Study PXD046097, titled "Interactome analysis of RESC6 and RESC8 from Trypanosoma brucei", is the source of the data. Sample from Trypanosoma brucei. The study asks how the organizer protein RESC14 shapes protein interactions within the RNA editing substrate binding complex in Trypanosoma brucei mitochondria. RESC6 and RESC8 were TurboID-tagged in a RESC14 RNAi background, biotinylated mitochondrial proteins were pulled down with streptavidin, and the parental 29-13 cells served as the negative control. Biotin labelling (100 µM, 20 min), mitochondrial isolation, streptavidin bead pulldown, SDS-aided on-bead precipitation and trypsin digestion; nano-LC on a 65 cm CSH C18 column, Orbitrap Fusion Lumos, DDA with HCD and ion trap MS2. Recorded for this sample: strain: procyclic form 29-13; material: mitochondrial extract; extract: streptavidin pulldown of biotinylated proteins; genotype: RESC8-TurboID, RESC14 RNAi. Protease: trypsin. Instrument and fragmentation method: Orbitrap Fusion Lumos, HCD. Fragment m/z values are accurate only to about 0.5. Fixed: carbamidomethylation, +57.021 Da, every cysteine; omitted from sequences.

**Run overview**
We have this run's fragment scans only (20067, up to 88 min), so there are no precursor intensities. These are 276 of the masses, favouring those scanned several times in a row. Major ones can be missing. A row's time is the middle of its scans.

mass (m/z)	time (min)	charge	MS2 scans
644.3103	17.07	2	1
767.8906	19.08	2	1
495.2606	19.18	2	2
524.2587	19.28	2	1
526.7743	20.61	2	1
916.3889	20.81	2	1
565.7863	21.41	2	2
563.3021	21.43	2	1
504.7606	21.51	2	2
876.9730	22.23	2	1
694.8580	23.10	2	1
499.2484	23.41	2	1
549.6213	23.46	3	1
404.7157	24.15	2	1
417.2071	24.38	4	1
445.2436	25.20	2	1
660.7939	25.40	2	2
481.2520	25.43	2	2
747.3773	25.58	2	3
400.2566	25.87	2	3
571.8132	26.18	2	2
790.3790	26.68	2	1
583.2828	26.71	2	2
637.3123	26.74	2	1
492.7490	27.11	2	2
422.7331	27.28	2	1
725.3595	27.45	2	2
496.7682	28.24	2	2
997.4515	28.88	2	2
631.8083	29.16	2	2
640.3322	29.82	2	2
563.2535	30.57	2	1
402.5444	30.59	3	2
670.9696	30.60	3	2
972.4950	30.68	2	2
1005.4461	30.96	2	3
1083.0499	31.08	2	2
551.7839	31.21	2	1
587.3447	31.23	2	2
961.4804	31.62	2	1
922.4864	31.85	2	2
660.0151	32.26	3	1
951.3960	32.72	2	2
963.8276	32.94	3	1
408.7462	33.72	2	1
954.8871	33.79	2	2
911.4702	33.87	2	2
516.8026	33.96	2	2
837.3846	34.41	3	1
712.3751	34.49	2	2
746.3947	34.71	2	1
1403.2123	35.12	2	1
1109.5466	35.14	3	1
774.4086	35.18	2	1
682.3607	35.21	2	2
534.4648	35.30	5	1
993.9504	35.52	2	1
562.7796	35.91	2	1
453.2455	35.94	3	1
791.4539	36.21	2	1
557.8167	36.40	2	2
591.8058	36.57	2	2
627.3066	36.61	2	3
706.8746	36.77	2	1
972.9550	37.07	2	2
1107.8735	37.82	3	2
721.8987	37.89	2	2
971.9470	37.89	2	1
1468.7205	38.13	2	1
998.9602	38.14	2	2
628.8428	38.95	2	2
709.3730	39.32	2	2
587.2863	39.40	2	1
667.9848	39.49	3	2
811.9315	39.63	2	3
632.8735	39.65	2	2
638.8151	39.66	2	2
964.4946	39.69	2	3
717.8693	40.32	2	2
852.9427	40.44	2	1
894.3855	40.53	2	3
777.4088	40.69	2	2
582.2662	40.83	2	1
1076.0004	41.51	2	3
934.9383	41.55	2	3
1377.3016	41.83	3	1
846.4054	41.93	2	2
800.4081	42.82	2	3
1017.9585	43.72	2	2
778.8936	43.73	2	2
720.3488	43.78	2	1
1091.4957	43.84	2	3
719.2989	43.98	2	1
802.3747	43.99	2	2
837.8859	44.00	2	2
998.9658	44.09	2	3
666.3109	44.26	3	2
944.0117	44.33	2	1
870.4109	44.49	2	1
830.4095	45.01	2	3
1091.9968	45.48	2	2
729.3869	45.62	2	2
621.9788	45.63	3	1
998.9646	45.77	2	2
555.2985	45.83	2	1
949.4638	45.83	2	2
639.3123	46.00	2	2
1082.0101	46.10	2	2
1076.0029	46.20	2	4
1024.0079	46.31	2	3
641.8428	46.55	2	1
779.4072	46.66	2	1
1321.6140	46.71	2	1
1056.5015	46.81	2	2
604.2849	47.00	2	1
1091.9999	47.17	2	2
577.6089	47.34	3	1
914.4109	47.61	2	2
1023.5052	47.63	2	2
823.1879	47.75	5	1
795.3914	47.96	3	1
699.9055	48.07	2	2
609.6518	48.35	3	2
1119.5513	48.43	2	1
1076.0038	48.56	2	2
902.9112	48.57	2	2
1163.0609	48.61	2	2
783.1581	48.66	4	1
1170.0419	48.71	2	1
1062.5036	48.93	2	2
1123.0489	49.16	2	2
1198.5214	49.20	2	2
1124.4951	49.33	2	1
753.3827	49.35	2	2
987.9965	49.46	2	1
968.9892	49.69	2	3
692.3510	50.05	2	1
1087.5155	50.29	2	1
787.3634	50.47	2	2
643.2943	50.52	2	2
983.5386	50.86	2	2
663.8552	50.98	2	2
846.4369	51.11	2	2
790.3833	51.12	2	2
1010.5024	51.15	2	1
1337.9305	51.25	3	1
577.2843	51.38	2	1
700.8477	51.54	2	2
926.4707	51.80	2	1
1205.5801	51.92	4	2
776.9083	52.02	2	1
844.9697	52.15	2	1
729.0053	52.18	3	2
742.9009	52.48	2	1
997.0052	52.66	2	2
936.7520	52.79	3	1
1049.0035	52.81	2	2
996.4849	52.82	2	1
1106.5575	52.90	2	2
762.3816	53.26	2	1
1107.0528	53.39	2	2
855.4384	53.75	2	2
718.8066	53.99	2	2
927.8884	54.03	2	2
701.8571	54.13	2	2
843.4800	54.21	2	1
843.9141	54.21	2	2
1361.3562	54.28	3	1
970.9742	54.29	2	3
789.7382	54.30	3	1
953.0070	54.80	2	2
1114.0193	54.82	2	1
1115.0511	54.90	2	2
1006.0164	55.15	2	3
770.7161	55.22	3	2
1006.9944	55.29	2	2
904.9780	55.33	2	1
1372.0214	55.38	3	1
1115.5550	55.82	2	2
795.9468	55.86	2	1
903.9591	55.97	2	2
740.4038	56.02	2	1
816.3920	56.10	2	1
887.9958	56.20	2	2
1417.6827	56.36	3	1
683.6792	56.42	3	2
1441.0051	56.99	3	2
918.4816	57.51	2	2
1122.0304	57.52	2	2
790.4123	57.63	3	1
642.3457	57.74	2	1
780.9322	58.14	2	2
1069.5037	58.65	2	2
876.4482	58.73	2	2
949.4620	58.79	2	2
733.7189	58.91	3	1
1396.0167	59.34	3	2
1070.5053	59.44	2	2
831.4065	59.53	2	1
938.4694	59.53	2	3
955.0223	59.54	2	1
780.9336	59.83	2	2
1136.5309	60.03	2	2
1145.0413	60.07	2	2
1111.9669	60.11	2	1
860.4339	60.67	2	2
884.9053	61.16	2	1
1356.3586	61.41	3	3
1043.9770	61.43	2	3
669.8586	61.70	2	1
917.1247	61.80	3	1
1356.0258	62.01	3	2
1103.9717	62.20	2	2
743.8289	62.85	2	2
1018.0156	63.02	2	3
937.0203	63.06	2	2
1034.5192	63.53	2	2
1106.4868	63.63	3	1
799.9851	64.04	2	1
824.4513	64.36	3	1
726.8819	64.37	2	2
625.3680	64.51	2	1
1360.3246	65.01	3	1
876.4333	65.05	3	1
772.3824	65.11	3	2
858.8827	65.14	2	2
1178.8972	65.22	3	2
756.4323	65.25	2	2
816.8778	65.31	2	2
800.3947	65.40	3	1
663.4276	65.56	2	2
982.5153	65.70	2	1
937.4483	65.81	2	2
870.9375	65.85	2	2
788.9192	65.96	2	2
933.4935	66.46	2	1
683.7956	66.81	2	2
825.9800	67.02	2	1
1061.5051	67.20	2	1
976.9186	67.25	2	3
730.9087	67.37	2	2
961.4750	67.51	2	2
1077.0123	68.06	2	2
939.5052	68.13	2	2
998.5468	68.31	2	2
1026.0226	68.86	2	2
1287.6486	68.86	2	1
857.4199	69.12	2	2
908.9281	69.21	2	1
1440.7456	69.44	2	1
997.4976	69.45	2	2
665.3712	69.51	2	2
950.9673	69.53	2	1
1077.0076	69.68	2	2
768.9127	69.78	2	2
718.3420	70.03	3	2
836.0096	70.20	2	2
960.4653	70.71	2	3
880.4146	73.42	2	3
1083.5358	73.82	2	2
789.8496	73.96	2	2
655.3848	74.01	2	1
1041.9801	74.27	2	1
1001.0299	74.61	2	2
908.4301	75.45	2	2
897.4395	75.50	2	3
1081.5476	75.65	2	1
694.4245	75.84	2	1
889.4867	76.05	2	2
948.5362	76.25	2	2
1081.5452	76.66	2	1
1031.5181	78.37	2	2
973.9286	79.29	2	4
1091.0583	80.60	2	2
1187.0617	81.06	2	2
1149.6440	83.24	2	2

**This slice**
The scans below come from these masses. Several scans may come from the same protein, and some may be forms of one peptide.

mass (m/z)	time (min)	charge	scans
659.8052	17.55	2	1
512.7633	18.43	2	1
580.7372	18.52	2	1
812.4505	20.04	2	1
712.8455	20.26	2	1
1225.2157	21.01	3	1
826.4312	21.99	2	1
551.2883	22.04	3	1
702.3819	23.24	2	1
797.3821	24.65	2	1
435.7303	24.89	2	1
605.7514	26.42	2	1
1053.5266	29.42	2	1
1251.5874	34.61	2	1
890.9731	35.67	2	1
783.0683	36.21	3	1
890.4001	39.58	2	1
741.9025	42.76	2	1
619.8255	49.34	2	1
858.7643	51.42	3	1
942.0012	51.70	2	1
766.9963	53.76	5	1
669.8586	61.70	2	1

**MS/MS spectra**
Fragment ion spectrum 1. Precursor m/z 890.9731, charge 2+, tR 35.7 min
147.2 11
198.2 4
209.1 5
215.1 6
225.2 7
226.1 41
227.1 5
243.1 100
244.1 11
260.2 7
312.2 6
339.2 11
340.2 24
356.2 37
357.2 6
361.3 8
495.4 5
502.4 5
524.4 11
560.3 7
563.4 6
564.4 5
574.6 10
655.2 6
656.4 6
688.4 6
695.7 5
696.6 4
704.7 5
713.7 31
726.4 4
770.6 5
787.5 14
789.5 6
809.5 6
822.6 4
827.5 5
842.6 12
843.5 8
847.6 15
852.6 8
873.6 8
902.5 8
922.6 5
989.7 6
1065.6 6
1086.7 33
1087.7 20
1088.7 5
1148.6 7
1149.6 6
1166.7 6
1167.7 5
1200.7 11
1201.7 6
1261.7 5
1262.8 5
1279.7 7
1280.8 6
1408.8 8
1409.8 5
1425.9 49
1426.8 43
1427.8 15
Candidate sequences: {"NQLPQNPHNTIYTIK": "99%"}
Peaks accounted for: 147.2 (y1 +K) | 260.2 (y2 +I) | 361.3 (y3 +T) | 524.4 (y4 +Y) | 852.6 (y7 +NTI) | 989.7 (y8 +H) | 495.4 (y8^2+) | 1086.7 (y9 +P) | 1200.7 (y10 +N) | 1425.9 (y12 +PQ) | 713.7 (y12^2+) | 243.1 (b2 +NQ) | 356.2 (b3 +L) | 1408.8 (y12-NH3) | 225.2 (b2-H2O) | 226.1 (b2-NH3) | 339.2 (b3-NH3) | 563.4 (b5-H2O) | 215.1 (a2) | 357.2 (b3 isotope) | 1087.7 (y9 isotope) | 1201.7 (y10 isotope) | 1409.8 (y12-NH3 isotope) | 1426.8 (y12 isotope)

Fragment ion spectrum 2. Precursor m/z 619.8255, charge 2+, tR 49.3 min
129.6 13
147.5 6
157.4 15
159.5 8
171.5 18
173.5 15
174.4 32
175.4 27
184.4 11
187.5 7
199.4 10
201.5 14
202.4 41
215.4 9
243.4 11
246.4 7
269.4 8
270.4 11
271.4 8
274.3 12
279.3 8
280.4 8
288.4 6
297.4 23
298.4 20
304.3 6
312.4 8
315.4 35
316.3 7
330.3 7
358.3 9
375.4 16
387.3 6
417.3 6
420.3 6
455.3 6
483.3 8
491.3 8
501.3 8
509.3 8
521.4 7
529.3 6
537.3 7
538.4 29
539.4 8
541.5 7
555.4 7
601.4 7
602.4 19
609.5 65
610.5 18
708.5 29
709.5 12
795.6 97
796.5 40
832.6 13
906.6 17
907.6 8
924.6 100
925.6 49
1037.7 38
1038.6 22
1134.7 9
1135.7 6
Candidate sequences: {"NSLESVAYSLR": "99%"}
Peaks accounted for: 288.4 (y2 +LR) | 375.4 (y3 +S) | 538.4 (y4 +Y) | 609.5 (y5 +A) | 708.5 (y6 +V) | 795.6 (y7 +S) | 924.6 (y8 +E) | 1037.7 (y9 +L) | 315.4 (b3 +NSL) | 270.4 (y2-H2O) | 358.3 (y3-NH3) | 521.4 (y4-NH3) | 906.6 (y8-H2O) | 297.4 (b3-H2O) | 174.4 (a2) | 602.4 (a6) | 539.4 (y4 isotope) | 610.5 (y5 isotope) | 709.5 (y6 isotope) | 796.5 (y7 isotope) | 925.6 (y8 isotope) | 1038.6 (y9 isotope)

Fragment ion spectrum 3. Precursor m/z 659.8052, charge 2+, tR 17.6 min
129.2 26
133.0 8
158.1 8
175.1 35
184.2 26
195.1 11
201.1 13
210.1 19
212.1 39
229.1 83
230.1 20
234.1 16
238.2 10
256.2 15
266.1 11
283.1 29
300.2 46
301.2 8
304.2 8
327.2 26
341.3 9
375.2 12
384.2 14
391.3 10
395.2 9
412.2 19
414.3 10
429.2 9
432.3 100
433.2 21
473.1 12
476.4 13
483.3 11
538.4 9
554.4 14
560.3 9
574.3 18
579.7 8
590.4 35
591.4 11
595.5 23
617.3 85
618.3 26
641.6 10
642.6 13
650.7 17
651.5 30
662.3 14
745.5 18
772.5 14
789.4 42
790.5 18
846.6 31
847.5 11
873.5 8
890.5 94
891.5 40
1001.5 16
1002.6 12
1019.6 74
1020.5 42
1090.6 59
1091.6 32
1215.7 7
Candidate sequences: {"NNAETQANTAER": "99%"}
Peaks accounted for: 175.1 (y1 +R) | 304.2 (y2 +E) | 375.2 (y3 +A) | 476.4 (y4 +T) | 590.4 (y5 +N) | 789.4 (y7 +QA) | 395.2 (y7^2+) | 890.5 (y8 +T) | 1019.6 (y9 +E) | 1090.6 (y10 +A) | 229.1 (b2 +NN) | 300.2 (b3 +A) | 429.2 (b4 +E) | 158.1 (y1-NH3) | 873.5 (y8-NH3) | 1001.5 (y9-H2O) | 212.1 (b2-NH3) | 283.1 (b3-NH3) | 412.2 (b4-NH3) | 201.1 (a2) | 591.4 (y5 isotope) | 790.5 (y7 isotope) | 891.5 (y8 isotope) | 1020.5 (y9 isotope) | 1091.6 (y10 isotope)

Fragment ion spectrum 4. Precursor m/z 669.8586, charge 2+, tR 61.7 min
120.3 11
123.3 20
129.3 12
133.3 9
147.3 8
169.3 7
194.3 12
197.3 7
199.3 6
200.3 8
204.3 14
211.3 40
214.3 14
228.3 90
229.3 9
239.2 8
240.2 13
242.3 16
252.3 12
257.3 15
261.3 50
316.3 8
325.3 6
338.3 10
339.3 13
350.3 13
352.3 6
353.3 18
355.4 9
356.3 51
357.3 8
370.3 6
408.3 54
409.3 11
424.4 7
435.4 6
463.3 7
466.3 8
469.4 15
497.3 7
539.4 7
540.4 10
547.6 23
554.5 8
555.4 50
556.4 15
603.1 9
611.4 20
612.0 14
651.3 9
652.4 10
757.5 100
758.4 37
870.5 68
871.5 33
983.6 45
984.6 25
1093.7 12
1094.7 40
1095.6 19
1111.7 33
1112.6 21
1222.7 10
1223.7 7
Candidate sequences: {"VQQLISDFFGGK": "99%"}
Peaks accounted for: 147.3 (y1 +K) | 204.3 (y2 +G) | 261.3 (y3 +G) | 408.3 (y4 +F) | 555.4 (y5 +F) | 757.5 (y7 +SD) | 870.5 (y8 +I) | 983.6 (y9 +L) | 1111.7 (y10 +Q) | 228.3 (b2 +VQ) | 356.3 (b3 +Q) | 469.4 (b4 +L) | 370.3 (y7-H2O^2+) | 1093.7 (y10-H2O) | 1094.7 (y10-NH3) | 1222.7 (y11-NH3) | 611.4 (y11-H2O^2+) | 211.3 (b2-NH3) | 338.3 (b3-H2O) | 339.3 (b3-NH3) | 200.3 (a2) | 554.5 (a5) | 652.4 (y6-H2O or b6-NH3) | 357.3 (b3 isotope) | 409.3 (y4 isotope) | 556.4 (y5 isotope) | 758.4 (y7 isotope) | 871.5 (y8 isotope) | 984.6 (y9 isotope) | 1095.6 (y10-NH3 isotope) | 1112.6 (y10 isotope) | 1223.7 (y11-NH3 isotope)

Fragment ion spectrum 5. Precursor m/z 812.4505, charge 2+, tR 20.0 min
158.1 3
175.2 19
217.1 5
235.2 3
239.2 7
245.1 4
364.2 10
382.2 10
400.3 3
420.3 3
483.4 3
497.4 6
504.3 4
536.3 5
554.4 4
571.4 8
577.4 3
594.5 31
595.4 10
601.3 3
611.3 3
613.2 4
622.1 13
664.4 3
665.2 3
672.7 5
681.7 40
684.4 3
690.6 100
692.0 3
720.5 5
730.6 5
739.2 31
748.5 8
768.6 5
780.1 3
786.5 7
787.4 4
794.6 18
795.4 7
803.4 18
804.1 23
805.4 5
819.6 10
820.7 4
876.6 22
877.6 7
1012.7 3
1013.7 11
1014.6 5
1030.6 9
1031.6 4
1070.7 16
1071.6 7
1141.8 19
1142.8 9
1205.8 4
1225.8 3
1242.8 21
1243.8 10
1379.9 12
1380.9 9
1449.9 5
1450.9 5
Candidate sequences: {"FPHTAGHGPKPPPKR": "99%"}
Peaks accounted for: 175.2 (y1 +R) | 400.3 (y3 +PK) | 497.4 (y4 +P) | 594.5 (y5 +P) | 819.6 (y7 +PK) | 876.6 (y8 +G) | 1013.7 (y9 +H) | 1070.7 (y10 +G) | 1141.8 (y11 +A) | 571.4 (y11^2+) | 1242.8 (y12 +T) | 622.1 (y12^2+) | 1379.9 (y13 +H) | 690.6 (y13^2+) | 739.2 (y14^2+ +P) | 245.1 (b2 +FP) | 382.2 (b3 +H) | 483.4 (b4 +T) | 554.4 (b5 +A) | 611.3 (b6 +G) | 748.5 (b7 +H) | 805.4 (b8 +G) | 1030.6 (b10 +PK) | 1449.9 (b14) | 577.4 (y5-NH3) | 1225.8 (y12-NH3) | 681.7 (y13-H2O^2+) | 364.2 (b3-H2O) | 536.3 (b5-H2O) | 1012.7 (b10-H2O) | 217.1 (a2) | 720.5 (a7) | 803.4 (prec-H2O^2+) | 595.4 (y5 isotope) | 820.7 (y7 isotope) | 877.6 (y8 isotope) | 1014.6 (y9 isotope) | 1031.6 (b10 isotope) | 1071.6 (y10 isotope) | 1142.8 (y11 isotope) | 1243.8 (y12 isotope) | 1380.9 (y13 isotope) | 1450.9 (b14 isotope)

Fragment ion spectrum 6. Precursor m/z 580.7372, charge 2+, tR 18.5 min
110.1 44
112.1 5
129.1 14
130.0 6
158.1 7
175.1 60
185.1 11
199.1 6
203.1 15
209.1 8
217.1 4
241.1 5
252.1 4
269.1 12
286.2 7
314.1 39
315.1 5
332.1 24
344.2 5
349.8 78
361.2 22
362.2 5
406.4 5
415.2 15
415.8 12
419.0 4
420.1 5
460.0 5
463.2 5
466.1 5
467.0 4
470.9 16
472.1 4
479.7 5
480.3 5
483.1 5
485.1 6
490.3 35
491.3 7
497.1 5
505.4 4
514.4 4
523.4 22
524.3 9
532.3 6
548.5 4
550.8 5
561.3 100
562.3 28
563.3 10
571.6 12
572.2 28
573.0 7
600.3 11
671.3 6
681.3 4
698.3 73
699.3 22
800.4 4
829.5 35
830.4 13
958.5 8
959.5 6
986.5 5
Candidate sequences: {"DSEMHAEADR": "99%"}
Peaks accounted for: 361.2 (y3 +ADR) | 490.3 (y4 +E) | 561.3 (y5 +A) | 698.3 (y6 +H) | 349.8 (y6^2+) | 829.5 (y7 +M) | 415.2 (y7^2+) | 958.5 (y8 +E) | 523.4 (y9^2+ +S) | 203.1 (b2 +DS) | 332.1 (b3 +E) | 463.2 (b4 +M) | 600.3 (b5 +H) | 671.3 (b6 +A) | 800.4 (b7 +E) | 986.5 (b9 +AD) | 158.1 (y1-NH3) | 344.2 (y3-NH3) | 681.3 (y6-NH3) | 470.9 (y8-H2O^2+) | 185.1 (b2-H2O) | 314.1 (b3-H2O) | 175.1 (y1 or a2) | 571.6 (prec-H2O^2+) | 110.1 (imm(H)) | 362.2 (y3 isotope) | 491.3 (y4 isotope) | 562.3 (y5 isotope) | 699.3 (y6 isotope) | 830.4 (y7 isotope) | 959.5 (y8 isotope)

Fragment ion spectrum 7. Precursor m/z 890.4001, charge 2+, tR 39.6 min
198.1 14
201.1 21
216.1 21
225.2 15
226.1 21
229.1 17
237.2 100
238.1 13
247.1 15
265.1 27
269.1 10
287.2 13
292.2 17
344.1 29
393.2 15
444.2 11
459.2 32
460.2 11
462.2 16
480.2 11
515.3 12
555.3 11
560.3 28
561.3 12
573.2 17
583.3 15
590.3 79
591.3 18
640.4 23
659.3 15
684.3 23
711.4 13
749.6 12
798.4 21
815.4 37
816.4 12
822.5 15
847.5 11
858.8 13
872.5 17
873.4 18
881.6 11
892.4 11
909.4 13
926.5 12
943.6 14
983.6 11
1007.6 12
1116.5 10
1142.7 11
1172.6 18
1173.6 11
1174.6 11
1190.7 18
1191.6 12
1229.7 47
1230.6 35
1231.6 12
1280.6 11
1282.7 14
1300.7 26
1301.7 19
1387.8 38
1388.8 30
Candidate sequences: {"TYQSAGGGDKPQPMDDL": "99%"}
Peaks accounted for: 590.3 (y5) | 815.4 (y7 +PQ) | 943.6 (y8 +K) | 1172.6 (y11 +GGD) | 1229.7 (y12 +G) | 1300.7 (y13 +A) | 1387.8 (y14 +S) | 265.1 (b2 +TY) | 393.2 (b3 +Q) | 480.2 (b4 +S) | 1190.7 (b12) | 798.4 (y7-NH3) | 926.5 (y8-NH3) | 1282.7 (y13-H2O) | 462.2 (b4-H2O) | 237.2 (a2) | 247.1 (b2-H2O or y2) | 881.6 (prec-H2O^2+) | 816.4 (y7 isotope) | 1173.6 (y11 isotope) | 1191.6 (b12 isotope) | 1230.6 (y12 isotope) | 1301.7 (y13 isotope) | 1388.8 (y14 isotope)

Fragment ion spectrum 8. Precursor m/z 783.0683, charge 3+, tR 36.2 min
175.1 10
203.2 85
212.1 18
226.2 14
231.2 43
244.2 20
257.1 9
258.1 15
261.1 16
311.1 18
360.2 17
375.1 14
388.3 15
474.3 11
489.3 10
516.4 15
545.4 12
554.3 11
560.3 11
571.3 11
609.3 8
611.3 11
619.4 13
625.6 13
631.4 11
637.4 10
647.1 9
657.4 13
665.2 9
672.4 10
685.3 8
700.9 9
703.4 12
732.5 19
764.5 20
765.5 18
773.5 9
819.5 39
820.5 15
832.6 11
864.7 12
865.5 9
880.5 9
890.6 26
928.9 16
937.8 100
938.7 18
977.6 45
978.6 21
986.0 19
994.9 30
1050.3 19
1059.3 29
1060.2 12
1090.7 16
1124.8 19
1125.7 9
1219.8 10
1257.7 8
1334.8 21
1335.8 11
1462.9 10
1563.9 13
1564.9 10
Candidate sequences: {"VMENPNVTKDELSASTDKLQK": "99%"}
Peaks accounted for: 388.3 (y3 +LQK) | 516.4 (y4 +K) | 631.4 (y5 +D) | 732.5 (y6 +T) | 819.5 (y7 +S) | 890.6 (y8 +A) | 977.6 (y9 +S) | 489.3 (y9^2+) | 1090.7 (y10 +L) | 1219.8 (y11 +E) | 1334.8 (y12 +D) | 1462.9 (y13 +K) | 1563.9 (y14 +T) | 937.8 (y17^2+ +PNV) | 625.6 (y17^3+) | 994.9 (y18^2+ +N) | 1059.3 (y19^2+ +E) | 1124.8 (y20^2+ +M) | 231.2 (b2 +VM) | 360.2 (b3 +E) | 474.3 (b4 +N) | 571.3 (b5 +P) | 685.3 (b6 +N) | 1257.7 (b11) | 773.5 (y14-H2O^2+) | 554.3 (b5-NH3) | 203.2 (a2) | 820.5 (y7 isotope) | 978.6 (y9 isotope) | 1335.8 (y12 isotope) | 1564.9 (y14 isotope)

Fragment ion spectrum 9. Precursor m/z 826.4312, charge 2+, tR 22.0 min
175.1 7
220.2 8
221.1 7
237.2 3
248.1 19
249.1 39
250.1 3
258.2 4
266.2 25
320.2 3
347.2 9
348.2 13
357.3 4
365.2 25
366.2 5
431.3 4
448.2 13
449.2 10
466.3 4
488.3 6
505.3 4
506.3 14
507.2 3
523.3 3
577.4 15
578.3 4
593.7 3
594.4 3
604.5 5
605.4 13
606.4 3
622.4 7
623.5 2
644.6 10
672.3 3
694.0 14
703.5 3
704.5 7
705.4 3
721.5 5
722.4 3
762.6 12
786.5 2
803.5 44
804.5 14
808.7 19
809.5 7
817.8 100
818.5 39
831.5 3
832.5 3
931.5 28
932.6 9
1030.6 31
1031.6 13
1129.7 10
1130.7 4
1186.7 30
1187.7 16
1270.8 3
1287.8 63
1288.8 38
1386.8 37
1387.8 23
Candidate sequences: {"QHVTGVVKPEESGER": "99%"}
Peaks accounted for: 175.1 (y1 +R) | 577.4 (y5) | 803.5 (y7 +PE) | 931.5 (y8 +K) | 1030.6 (y9 +V) | 1129.7 (y10 +V) | 1186.7 (y11 +G) | 1287.8 (y12 +T) | 644.6 (y12^2+) | 1386.8 (y13 +V) | 694.0 (y13^2+) | 762.6 (y14^2+ +H) | 266.2 (b2 +QH) | 365.2 (b3 +V) | 523.3 (b5 +TG) | 622.4 (b6 +V) | 721.5 (b7 +V) | 431.3 (y4-NH3) | 786.5 (y7-NH3) | 1270.8 (y12-NH3) | 248.1 (b2-H2O) | 249.1 (b2-NH3) | 347.2 (b3-H2O) | 348.2 (b3-NH3) | 505.3 (b5-H2O) | 506.3 (b5-NH3) | 604.5 (b6-H2O) | 605.4 (b6-NH3) | 703.5 (b7-H2O) | 704.5 (b7-NH3) | 831.5 (b8-H2O) | 448.2 (y4 or b4-H2O) | 817.8 (prec-H2O^2+) | 366.2 (b3 isotope) | 507.2 (b5-NH3 isotope) | 578.3 (y5 isotope) | 606.4 (b6-NH3 isotope) | 623.5 (b6 isotope) | 705.4 (b7-NH3 isotope) | 722.4 (b7 isotope) | 804.5 (y7 isotope) | 932.6 (y8 isotope) | 1031.6 (y9 isotope) | 1130.7 (y10 isotope) | 1288.8 (y12 isotope) | 1387.8 (y13 isotope)

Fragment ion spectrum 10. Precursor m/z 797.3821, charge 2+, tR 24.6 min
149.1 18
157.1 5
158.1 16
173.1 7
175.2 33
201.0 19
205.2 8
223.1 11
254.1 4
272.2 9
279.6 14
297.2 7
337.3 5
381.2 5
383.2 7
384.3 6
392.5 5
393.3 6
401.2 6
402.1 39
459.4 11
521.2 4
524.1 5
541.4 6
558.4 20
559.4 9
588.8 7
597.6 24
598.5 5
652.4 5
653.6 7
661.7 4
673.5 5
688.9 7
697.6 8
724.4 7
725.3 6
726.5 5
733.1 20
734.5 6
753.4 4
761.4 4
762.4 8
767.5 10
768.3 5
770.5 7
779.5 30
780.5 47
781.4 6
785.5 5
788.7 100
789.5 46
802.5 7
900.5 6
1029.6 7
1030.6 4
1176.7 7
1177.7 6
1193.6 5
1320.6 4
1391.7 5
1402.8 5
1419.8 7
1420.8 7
Candidate sequences: {"EAAEFEDEDRKVR": "99%"}
Peaks accounted for: 175.2 (y1 +R) | 558.4 (y4 +RKV) | 673.5 (y5 +D) | 802.5 (y6 +E) | 402.1 (y6^2+) | 459.4 (y7^2+ +D) | 1193.6 (y9 +FE) | 597.6 (y9^2+) | 697.6 (y11^2+ +AE) | 733.1 (y12^2+ +A) | 201.0 (b2 +EA) | 272.2 (b3 +A) | 401.2 (b4 +E) | 1320.6 (b11) | 1419.8 (b12 +V) | 157.1 (y1-H2O) | 158.1 (y1-NH3) | 541.4 (y4-NH3) | 785.5 (y6-NH3) | 900.5 (y7-NH3) | 1029.6 (y8-NH3) | 254.1 (b3-H2O) | 383.2 (b4-H2O) | 1402.8 (b12-NH3) | 173.1 (a2) | 1391.7 (a12) | 788.7 (prec-H2O^2+) | 559.4 (y4 isotope) | 1030.6 (y8-NH3 isotope) | 1420.8 (b12 isotope)

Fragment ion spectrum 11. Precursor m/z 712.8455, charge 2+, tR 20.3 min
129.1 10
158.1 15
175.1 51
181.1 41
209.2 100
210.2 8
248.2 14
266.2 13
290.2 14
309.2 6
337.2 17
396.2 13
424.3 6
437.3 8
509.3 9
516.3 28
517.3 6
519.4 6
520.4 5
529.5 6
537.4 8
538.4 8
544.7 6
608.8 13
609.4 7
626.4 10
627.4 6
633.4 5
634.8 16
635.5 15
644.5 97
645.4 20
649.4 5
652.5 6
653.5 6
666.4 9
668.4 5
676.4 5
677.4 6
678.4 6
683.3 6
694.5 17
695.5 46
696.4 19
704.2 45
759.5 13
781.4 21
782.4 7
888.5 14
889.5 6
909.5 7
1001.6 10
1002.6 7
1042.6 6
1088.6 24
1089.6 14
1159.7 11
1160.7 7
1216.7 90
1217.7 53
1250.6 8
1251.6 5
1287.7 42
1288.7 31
Candidate sequences: {"HAGASLEDKPEDR": "99%"}
Peaks accounted for: 175.1 (y1 +R) | 290.2 (y2 +D) | 516.3 (y4 +PE) | 644.5 (y5 +K) | 759.5 (y6 +D) | 888.5 (y7 +E) | 1001.6 (y8 +L) | 1088.6 (y9 +S) | 1159.7 (y10 +A) | 1216.7 (y11 +G) | 608.8 (y11^2+) | 1287.7 (y12 +A) | 209.2 (b2 +HA) | 266.2 (b3 +G) | 337.2 (b4 +A) | 424.3 (b5 +S) | 537.4 (b6 +L) | 666.4 (b7 +E) | 781.4 (b8 +D) | 909.5 (b9 +K) | 1250.6 (b12 +PED) | 626.4 (y5-H2O) | 635.5 (y12-H2O^2+) | 248.2 (b3-H2O) | 519.4 (b6-H2O) | 649.4 (b7-NH3) | 181.1 (a2) | 309.2 (a4) | 396.2 (a5) | 509.3 (a6) | 704.2 (prec-H2O^2+) | 517.3 (y4 isotope) | 645.4 (y5 isotope) | 782.4 (b8 isotope) | 889.5 (y7 isotope) | 1002.6 (y8 isotope) | 1089.6 (y9 isotope) | 1160.7 (y10 isotope) | 1217.7 (y11 isotope) | 1251.6 (b12 isotope) | 1288.7 (y12 isotope)

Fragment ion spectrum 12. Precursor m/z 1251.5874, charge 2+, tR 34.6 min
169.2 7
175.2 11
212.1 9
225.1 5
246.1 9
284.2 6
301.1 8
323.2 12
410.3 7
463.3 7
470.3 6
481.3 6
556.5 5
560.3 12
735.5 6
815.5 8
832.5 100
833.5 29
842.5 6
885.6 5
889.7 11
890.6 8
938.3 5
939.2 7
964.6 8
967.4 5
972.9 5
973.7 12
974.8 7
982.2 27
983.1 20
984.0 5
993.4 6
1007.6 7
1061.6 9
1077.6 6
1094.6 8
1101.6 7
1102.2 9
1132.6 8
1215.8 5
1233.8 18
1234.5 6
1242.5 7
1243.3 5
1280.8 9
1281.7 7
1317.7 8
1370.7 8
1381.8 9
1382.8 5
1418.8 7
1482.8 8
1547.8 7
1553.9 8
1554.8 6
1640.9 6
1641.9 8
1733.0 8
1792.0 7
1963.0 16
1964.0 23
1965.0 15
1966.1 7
Candidate sequences: {"ASAAPVSGEGGAETGQAGGDPPTNTFR": "99%"}
Peaks accounted for: 175.2 (y1 +R) | 735.5 (y6) | 832.5 (y7 +P) | 1061.6 (y10 +GGD) | 1132.6 (y11 +A) | 1317.7 (y13 +GQ) | 1418.8 (y14 +T) | 1547.8 (y15 +E) | 1101.6 (y23^2+) | 301.1 (b4) | 1370.7 (b16) | 815.5 (y7-NH3) | 212.1 (b3-H2O) | 833.5 (y7 isotope)

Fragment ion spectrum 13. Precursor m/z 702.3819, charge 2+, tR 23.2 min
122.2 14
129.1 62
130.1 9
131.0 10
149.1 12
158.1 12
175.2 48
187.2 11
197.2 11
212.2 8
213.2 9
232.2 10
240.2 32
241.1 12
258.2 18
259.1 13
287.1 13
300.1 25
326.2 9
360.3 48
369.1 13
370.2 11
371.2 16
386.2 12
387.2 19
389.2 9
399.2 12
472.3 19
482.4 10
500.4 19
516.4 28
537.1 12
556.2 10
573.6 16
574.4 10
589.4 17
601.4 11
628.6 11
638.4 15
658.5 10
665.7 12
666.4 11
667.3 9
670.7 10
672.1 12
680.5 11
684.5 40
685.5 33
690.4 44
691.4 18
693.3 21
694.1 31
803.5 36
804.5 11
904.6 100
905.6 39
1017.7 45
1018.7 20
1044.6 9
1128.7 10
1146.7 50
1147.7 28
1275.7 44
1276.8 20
Candidate sequences: {"KEEITITNDKGR": "99%"}
Peaks accounted for: 175.2 (y1 +R) | 232.2 (y2 +G) | 360.3 (y3 +K) | 589.4 (y5 +ND) | 690.4 (y6 +T) | 803.5 (y7 +I) | 904.6 (y8 +T) | 1017.7 (y9 +I) | 1146.7 (y10 +E) | 1275.7 (y11 +E) | 638.4 (y11^2+) | 258.2 (b2 +KE) | 387.2 (b3 +E) | 500.4 (b4 +I) | 601.4 (b5 +T) | 1044.6 (b9) | 240.2 (b2-H2O) | 482.4 (b4-H2O) | 472.3 (a4) | 691.4 (y6 isotope) | 804.5 (y7 isotope) | 905.6 (y8 isotope) | 1018.7 (y9 isotope) | 1147.7 (y10 isotope) | 1276.8 (y11 isotope)

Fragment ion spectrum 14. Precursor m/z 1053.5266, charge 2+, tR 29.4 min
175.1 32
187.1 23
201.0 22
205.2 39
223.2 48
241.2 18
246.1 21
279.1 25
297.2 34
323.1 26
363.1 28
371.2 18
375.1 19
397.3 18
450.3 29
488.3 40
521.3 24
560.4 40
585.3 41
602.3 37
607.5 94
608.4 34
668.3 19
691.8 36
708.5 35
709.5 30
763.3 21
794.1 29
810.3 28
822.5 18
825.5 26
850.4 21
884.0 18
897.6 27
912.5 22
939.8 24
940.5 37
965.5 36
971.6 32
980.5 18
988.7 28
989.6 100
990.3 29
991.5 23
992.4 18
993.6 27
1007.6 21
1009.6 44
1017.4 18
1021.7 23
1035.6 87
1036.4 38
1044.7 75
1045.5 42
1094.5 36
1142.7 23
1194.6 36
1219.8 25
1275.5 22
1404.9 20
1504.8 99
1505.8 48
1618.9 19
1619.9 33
Candidate sequences: {"KVMENPNVTKDELSASTDK": "99%"}
Peaks accounted for: 363.1 (y3 +TDK) | 450.3 (y4 +S) | 521.3 (y5 +A) | 608.4 (y6 +S) | 850.4 (y8 +EL) | 965.5 (y9 +D) | 1194.6 (y11 +TK) | 1504.8 (y14 +PNV) | 1618.9 (y15 +N) | 810.3 (y15^2+) | 989.6 (y18^2+ +VME) | 488.3 (b4) | 602.3 (b5 +N) | 912.5 (b8 +PNV) | 585.3 (b5-NH3) | 980.5 (b18^2+ or y18-H2O^2+) | 1044.7 (prec-H2O^2+) | 1505.8 (y14 isotope)

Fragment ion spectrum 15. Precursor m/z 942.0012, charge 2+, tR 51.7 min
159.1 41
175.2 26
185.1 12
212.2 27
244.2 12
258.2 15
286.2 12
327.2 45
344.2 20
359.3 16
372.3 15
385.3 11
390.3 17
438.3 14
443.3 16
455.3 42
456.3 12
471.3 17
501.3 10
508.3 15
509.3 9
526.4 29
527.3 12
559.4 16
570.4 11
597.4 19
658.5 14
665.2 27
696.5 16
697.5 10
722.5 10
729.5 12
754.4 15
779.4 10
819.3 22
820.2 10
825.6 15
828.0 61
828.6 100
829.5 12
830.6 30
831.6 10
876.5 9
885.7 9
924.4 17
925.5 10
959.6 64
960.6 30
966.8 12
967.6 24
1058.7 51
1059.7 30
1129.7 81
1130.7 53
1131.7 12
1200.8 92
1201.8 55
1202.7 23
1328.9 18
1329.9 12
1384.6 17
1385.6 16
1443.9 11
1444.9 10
Candidate sequences: {"LDPNDKAAVETAVAEAIR": "99%"}
Peaks accounted for: 175.2 (y1 +R) | 359.3 (y3 +AI) | 559.4 (y5 +AE) | 658.5 (y6 +V) | 729.5 (y7 +A) | 830.6 (y8 +T) | 959.6 (y9 +E) | 1058.7 (y10 +V) | 1129.7 (y11 +A) | 1200.8 (y12 +A) | 1328.9 (y13 +K) | 665.2 (y13^2+) | 1443.9 (y14 +D) | 722.5 (y14^2+) | 779.4 (y15^2+ +N) | 828.0 (y16^2+ +P) | 885.7 (y17^2+ +D) | 754.4 (b7) | 825.6 (b8 +A) | 924.4 (b9 +V) | 471.3 (y4-NH3 or y9-H2O^2+) | 831.6 (y8 isotope) | 925.5 (b9 isotope) | 960.6 (y9 isotope) | 1059.7 (y10 isotope) | 1130.7 (y11 isotope) | 1201.8 (y12 isotope) | 1329.9 (y13 isotope) | 1444.9 (y14 isotope)

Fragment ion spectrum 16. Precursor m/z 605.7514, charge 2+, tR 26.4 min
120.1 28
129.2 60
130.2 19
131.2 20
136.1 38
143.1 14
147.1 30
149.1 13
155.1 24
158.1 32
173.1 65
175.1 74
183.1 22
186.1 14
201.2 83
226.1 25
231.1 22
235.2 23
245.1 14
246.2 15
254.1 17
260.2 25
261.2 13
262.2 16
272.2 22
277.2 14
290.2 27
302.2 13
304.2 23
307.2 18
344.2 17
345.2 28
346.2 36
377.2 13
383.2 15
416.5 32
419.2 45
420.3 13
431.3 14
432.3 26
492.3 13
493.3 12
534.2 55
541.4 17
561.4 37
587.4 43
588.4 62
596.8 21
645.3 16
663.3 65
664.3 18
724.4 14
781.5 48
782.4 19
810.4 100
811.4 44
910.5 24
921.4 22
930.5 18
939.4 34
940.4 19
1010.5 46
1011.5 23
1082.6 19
Against scan 10, this peptide measures about 383.26 Da lighter. Recurring here: scan 10's b2, b3 and y1. Shifted by that mass, divided by the ion's charge: that scan's y5 to 290.2 (y2 here), y6 to 419.2 (y3 here), y9 to 810.4 (y6 here), y12^2+ to 541.4 (y9^2+ here).
Candidate sequences: {"EAAEFEDEDR": "99%"}
Peaks accounted for: 175.1 (y1 +R) | 290.2 (y2 +D) | 419.2 (y3 +E) | 534.2 (y4 +D) | 663.3 (y5 +E) | 810.4 (y6 +F) | 939.4 (y7 +E) | 1010.5 (y8 +A) | 541.4 (y9^2+ +A) | 201.2 (b2 +EA) | 272.2 (b3 +A) | 921.4 (b8) | 158.1 (y1-NH3) | 645.3 (y5-H2O) | 183.1 (b2-H2O) | 254.1 (b3-H2O) | 383.2 (b4-H2O) | 173.1 (a2) | 596.8 (prec-H2O^2+) | 120.1 (imm(F)) | 420.3 (y3 isotope) | 664.3 (y5 isotope) | 811.4 (y6 isotope) | 940.4 (y7 isotope) | 1011.5 (y8 isotope)

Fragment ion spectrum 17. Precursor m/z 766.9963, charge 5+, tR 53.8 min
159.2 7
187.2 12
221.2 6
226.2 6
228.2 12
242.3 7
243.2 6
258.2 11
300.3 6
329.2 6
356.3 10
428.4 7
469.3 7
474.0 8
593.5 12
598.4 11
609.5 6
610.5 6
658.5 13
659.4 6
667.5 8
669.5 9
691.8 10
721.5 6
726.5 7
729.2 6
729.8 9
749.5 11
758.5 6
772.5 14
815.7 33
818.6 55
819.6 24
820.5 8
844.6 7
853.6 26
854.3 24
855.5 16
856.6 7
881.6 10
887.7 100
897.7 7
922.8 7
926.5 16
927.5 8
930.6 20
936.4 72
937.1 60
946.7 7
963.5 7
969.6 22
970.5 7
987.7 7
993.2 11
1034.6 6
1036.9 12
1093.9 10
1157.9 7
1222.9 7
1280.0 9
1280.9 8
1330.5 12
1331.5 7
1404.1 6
Candidate sequences: {"VQQLEAGEAVFTDEELVERPEELCLKPKPYGTR": "99%"}
Peaks accounted for: 593.5 (y5) | 721.5 (y6 +K) | 818.6 (y7 +P) | 946.7 (y8 +K) | 474.0 (y8^2+) | 610.5 (y10^2+ +CL) | 844.6 (y14^2+) | 922.8 (y15^2+ +R) | 1036.9 (y17^2+ +VE) | 691.8 (y17^3+) | 1157.9 (y19^2+ +EL) | 772.5 (y19^3+) | 1280.0 (y21^2+ +DE) | 853.6 (y21^3+) | 1330.5 (y22^2+ +T) | 936.4 (y23^3+ +F) | 969.6 (y24^3+ +V) | 993.2 (y25^3+ +A) | 228.2 (b2 +VQ) | 356.3 (b3 +Q) | 469.3 (b4 +L) | 598.4 (b5 +E) | 669.5 (b6 +A) | 726.5 (b7 +G) | 926.5 (b9 +EA) | 258.2 (y2-H2O) | 819.6 (y7 isotope) | 927.5 (b9 isotope)

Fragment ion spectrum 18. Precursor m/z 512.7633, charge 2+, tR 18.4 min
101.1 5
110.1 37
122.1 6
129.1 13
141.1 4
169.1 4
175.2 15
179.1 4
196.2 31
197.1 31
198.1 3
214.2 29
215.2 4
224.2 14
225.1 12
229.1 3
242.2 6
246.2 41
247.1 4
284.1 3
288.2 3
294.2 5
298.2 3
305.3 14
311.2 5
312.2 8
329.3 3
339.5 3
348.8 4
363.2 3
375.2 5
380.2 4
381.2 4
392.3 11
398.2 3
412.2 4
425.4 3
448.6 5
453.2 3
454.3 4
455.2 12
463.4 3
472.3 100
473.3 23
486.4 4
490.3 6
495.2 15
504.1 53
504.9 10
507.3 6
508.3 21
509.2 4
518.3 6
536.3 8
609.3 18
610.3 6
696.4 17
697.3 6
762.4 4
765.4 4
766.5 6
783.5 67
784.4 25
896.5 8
Candidate sequences: {"QLSSHPEAR": "99%"}
Peaks accounted for: 175.2 (y1 +R) | 246.2 (y2 +A) | 375.2 (y3 +E) | 472.3 (y4 +P) | 609.3 (y5 +H) | 305.3 (y5^2+) | 696.4 (y6 +S) | 348.8 (y6^2+) | 783.5 (y7 +S) | 392.3 (y7^2+) | 896.5 (y8 +L) | 242.2 (b2 +QL) | 329.3 (b3 +S) | 229.1 (y2-NH3) | 454.3 (y4-H2O) | 455.2 (y4-NH3) | 765.4 (y7-H2O) | 766.5 (y7-NH3) | 224.2 (b2-H2O) | 311.2 (b3-H2O) | 312.2 (b3-NH3) | 398.2 (b4-H2O) | 536.3 (b5-NH3) | 762.4 (b7-NH3) | 101.1 (a1) | 214.2 (a2) | 504.1 (prec-H2O^2+) | 110.1 (imm(H)) | 473.3 (y4 isotope) | 610.3 (y5 isotope) | 697.3 (y6 isotope) | 784.4 (y7 isotope)

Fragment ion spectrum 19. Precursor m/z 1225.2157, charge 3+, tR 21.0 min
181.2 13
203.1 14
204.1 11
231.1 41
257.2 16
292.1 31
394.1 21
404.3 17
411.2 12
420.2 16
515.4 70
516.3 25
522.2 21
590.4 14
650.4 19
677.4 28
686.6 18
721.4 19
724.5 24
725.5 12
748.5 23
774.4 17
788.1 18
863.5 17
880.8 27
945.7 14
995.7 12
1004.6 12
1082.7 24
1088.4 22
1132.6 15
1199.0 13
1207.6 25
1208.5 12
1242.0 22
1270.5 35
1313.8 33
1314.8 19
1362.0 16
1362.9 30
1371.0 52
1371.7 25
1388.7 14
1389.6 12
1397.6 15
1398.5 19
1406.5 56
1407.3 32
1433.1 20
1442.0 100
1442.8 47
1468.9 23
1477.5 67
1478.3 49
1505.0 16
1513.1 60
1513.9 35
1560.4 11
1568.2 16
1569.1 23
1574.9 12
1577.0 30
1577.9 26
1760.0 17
Candidate sequences: {"TEYQQAAAANSGSSGSSSTEGQGEQQQQQASGEKKE": "99%"}
Peaks accounted for: 404.3 (y3 +KKE) | 590.4 (y5 +GE) | 677.4 (y6 +S) | 748.5 (y7 +A) | 1004.6 (y9 +QQ) | 1132.6 (y10 +Q) | 1388.7 (y12 +QQ) | 1574.9 (y14 +GE) | 788.1 (y14^2+) | 1760.0 (y16 +GQ) | 880.8 (y16^2+) | 995.7 (y18^2+ +TE) | 1082.7 (y20^2+ +SS) | 1242.0 (y24^2+) | 1270.5 (y25^2+ +G) | 1313.8 (y26^2+ +S) | 1371.0 (y27^2+ +N) | 1406.5 (y28^2+ +A) | 1442.0 (y29^2+ +A) | 1477.5 (y30^2+ +A) | 1513.1 (y31^2+ +A) | 1577.0 (y32^2+ +Q) | 231.1 (b2 +TE) | 394.1 (b3 +Y) | 522.2 (b4 +Q) | 650.4 (b5 +Q) | 721.4 (b6 +A) | 863.5 (b8 +AA) | 1207.6 (b25^2+) | 515.4 (y4-H2O) | 1371.7 (y12-NH3) | 774.4 (b7-H2O) | 203.1 (a2) | 516.3 (y4-H2O isotope) | 1389.6 (y12 isotope)

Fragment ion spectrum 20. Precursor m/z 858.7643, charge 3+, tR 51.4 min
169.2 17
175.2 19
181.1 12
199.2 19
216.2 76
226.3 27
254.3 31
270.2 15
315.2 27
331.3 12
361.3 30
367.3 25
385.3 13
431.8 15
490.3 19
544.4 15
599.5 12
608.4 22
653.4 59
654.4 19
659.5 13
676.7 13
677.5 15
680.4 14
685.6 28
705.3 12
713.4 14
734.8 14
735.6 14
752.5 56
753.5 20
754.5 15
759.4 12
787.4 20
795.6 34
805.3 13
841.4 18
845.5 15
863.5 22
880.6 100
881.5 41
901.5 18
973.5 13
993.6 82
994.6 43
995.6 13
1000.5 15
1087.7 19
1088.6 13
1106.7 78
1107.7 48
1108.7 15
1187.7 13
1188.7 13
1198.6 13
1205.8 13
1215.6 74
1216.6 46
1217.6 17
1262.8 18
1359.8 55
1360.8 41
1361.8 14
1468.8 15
Candidate sequences: {"SQVFSTHADNQPGVLIQVYEGER": "99%"}
Peaks accounted for: 175.2 (y1 +R) | 361.3 (y3 +GE) | 181.1 (y3^2+) | 490.3 (y4 +E) | 653.4 (y5 +Y) | 752.5 (y6 +V) | 880.6 (y7 +Q) | 993.6 (y8 +I) | 1106.7 (y9 +L) | 1205.8 (y10 +V) | 1262.8 (y11 +G) | 1359.8 (y12 +P) | 680.4 (y12^2+) | 705.3 (y19^3+) | 216.2 (b2 +SQ) | 315.2 (b3 +V) | 973.5 (b9) | 1087.7 (b10 +N) | 544.4 (b10^2+) | 1215.6 (b11 +Q) | 608.4 (b11^2+) | 685.6 (b13^2+ +PG) | 1468.8 (b14 +V) | 734.8 (b14^2+) | 863.5 (y7-NH3) | 1187.7 (y10-H2O) | 199.2 (b2-NH3) | 841.4 (b8-NH3) | 1198.6 (b11-NH3) | 599.5 (b11-H2O^2+) | 759.4 (a7) | 787.4 (b7 or y21^3+) | 654.4 (y5 isotope) | 753.5 (y6 isotope) | 881.5 (y7 isotope) | 994.6 (y8 isotope) | 1216.6 (b11 isotope) | 1360.8 (y12 isotope)

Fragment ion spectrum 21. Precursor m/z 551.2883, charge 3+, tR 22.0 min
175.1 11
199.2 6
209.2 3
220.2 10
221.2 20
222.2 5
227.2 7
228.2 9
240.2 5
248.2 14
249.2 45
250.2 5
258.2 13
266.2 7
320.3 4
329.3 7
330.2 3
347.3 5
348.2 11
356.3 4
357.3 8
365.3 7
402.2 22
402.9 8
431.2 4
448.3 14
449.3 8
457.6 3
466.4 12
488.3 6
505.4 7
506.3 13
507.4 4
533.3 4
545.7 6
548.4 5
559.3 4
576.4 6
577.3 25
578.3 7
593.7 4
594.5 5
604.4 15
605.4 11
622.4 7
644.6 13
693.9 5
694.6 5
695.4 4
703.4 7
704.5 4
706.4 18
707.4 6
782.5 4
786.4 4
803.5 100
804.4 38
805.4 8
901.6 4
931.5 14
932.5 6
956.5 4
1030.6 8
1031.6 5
Same neutral mass as scan 9, at another charge and at about the same time. Shared peaks include that scan's b6, y1, y5, y7, y8, y9, y12^2+ and y13^2+.
Candidate sequences: {"QHVTGVVKPEESGER": "99%"}
Peaks accounted for: 175.1 (y1 +R) | 448.3 (y4 +SGE) | 577.3 (y5 +E) | 706.4 (y6 +E) | 803.5 (y7 +P) | 402.2 (y7^2+) | 931.5 (y8 +K) | 1030.6 (y9 +V) | 644.6 (y12^2+ +TGV) | 693.9 (y13^2+ +V) | 266.2 (b2 +QH) | 365.3 (b3 +V) | 622.4 (b6 +TGV) | 559.3 (y5-H2O) | 786.4 (y7-NH3) | 248.2 (b2-H2O) | 249.2 (b2-NH3) | 347.3 (b3-H2O) | 348.2 (b3-NH3) | 505.4 (b5-H2O) | 506.3 (b5-NH3) | 604.4 (b6-H2O) | 703.4 (b7-H2O) | 466.4 (y8^2+ or b4) | 507.4 (b5-NH3 isotope) | 578.3 (y5 isotope) | 704.5 (b7-H2O isotope) | 707.4 (y6 isotope) | 804.4 (y7 isotope) | 932.5 (y8 isotope) | 1031.6 (y9 isotope)

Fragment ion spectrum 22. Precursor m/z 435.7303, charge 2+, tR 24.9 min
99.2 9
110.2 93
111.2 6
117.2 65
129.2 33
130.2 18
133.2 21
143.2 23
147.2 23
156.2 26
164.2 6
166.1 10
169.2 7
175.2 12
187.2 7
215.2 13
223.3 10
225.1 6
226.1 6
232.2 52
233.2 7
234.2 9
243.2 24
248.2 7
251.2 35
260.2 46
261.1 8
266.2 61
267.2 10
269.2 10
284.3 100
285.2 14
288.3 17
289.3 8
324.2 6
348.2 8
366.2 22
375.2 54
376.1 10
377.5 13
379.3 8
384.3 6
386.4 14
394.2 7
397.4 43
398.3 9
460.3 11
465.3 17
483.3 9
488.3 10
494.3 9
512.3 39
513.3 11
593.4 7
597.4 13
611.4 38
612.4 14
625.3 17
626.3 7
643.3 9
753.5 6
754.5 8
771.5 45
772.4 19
Candidate sequences: {"VCVDIHK": "99%"}
Peaks accounted for: 147.2 (y1 +K) | 284.3 (y2 +H) | 397.4 (y3 +I) | 512.3 (y4 +D) | 611.4 (y5 +V) | 771.5 (y6 +C) | 386.4 (y6^2+) | 260.2 (b2 +VC) | 129.2 (y1-H2O) | 266.2 (y2-H2O) | 379.3 (y3-H2O) | 593.4 (y5-H2O) | 753.5 (y6-H2O) | 754.5 (y6-NH3) | 232.2 (a2) | 110.2 (imm(H)) | 398.3 (y3 isotope) | 513.3 (y4 isotope) | 612.4 (y5 isotope) | 772.4 (y6 isotope)

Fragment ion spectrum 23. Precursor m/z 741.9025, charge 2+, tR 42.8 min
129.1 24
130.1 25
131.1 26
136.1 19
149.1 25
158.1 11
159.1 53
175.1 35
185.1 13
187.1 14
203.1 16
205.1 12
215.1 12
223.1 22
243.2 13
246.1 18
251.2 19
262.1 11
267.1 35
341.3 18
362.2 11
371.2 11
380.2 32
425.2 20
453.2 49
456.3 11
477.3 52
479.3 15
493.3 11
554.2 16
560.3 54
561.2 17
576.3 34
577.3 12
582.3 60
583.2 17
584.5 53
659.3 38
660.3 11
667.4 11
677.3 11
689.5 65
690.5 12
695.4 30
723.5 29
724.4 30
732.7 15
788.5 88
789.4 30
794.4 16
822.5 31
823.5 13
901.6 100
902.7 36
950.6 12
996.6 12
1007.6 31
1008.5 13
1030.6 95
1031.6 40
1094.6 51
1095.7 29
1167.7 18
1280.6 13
Candidate sequences: {"SDIHEIVLVGGSTR": "99%"}
Peaks accounted for: 477.3 (y5) | 576.3 (y6 +V) | 689.5 (y7 +L) | 788.5 (y8 +V) | 901.6 (y9 +I) | 1030.6 (y10 +E) | 1167.7 (y11 +H) | 584.5 (y11^2+) | 203.1 (b2 +SD) | 453.2 (b4 +IH) | 582.3 (b5 +E) | 695.4 (b6 +I) | 794.4 (b7 +V) | 158.1 (y1-NH3) | 185.1 (b2-H2O) | 677.3 (b6-H2O) | 425.2 (a4) | 554.2 (a5) | 667.4 (a6) | 175.1 (a2 or y1) | 1280.6 (y12 or a13) | 577.3 (y6 isotope) | 583.2 (b5 isotope) | 690.5 (y7 isotope) | 789.4 (y8 isotope) | 902.7 (y9 isotope) | 1031.6 (y10 isotope)

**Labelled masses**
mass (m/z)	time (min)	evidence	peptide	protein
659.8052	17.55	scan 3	NNAETQANTAER	Tb06.4F7.750
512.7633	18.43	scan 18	QLSSHPEAR	Glucose-regulated protein 78, putative (Q384Q5)
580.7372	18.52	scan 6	DSEMHAEADR	Tb06.4F7.750
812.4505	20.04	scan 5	FPHTAGHGPKPPPKR	Uncharacterized protein (Q386X1)
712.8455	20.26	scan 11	HAGASLEDKPEDR	Tb06.28P18.470
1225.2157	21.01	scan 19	TEYQQAAAANSGSSGSSSTEGQGEQQQQQASGEKKE	Tb06.4F7.750
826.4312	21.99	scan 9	QHVTGVVKPEESGER	Uncharacterized protein (Q386X1)
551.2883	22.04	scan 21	QHVTGVVKPEESGER	Uncharacterized protein (Q386X1)
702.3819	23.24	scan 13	KEEITITNDKGR	Glucose-regulated protein 78, putative (Q384Q5)
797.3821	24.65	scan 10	EAAEFEDEDRKVR	Glucose-regulated protein 78, putative (Q384Q5)
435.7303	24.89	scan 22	VCVDIHK	Uncharacterized protein (Q386X1)
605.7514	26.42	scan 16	EAAEFEDEDR	Glucose-regulated protein 78, putative (Q384Q5)
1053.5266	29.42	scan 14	KVMENPNVTKDELSASTDK	Tb06.4F7.750
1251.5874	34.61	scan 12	ASAAPVSGEGGAETGQAGGDPPTNTFR	Tb06.28P18.470
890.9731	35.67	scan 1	NQLPQNPHNTIYTIK	Glucose-regulated protein 78, putative (Q384Q5)
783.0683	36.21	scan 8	VMENPNVTKDELSASTDKLQK	Tb06.4F7.750
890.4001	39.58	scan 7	TYQSAGGGDKPQPMDDL	Glucose-regulated protein 78, putative (Q384Q5)
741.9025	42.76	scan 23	SDIHEIVLVGGSTR	Glucose-regulated protein 78, putative (Q384Q5)
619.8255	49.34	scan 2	NSLESVAYSLR	Glucose-regulated protein 78, putative (Q384Q5)
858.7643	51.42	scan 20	SQVFSTHADNQPGVLIQVYEGER	Glucose-regulated protein 78, putative (Q384Q5)
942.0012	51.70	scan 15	LDPNDKAAVETAVAEAIR	Glucose-regulated protein 78, putative (Q384Q5)
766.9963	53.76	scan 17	VQQLEAGEAVFTDEELVERPEELCLKPKPYGTR	Uncharacterized protein (Q386X1)
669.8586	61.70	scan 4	VQQLISDFFGGK	Glucose-regulated protein 78, putative (Q384Q5)

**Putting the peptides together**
- Scans 1, 2, 4, 7, 10, 13, 15, 16, 18, 20 and 23: 11 peptides of Glucose-regulated protein 78, putative (Tb11.02.5450, Q384Q5). These scans cover residues 85-99, 300-308, 356-369, 373-384, 451-473, 524-535, 547-559, 566-576, 589-606 and 637-653 of its 653 residues.
- Scans 3, 6, 8, 14 and 19: 5 peptides of Heat shock 70 kDa protein, mitochondrial, putative (Tb06.4F7.750, Q585X3). These scans cover residues 538-547, 557-568, 593-614 and 622-657 of its 657 residues.
- Scans 5, 9, 17, 21 and 22: 4 peptides of Uncharacterized protein (Tb11.39.0010, Q386X1). These scans cover residues 257-289, 409-423, 434-440 and 464-478 of its 495 residues.
- Scans 11 and 12: 2 peptides of Uncharacterized protein (Tb06.28P18.470, Q585P4). These scans cover residues 419-431 and 494-520 of its 570 residues.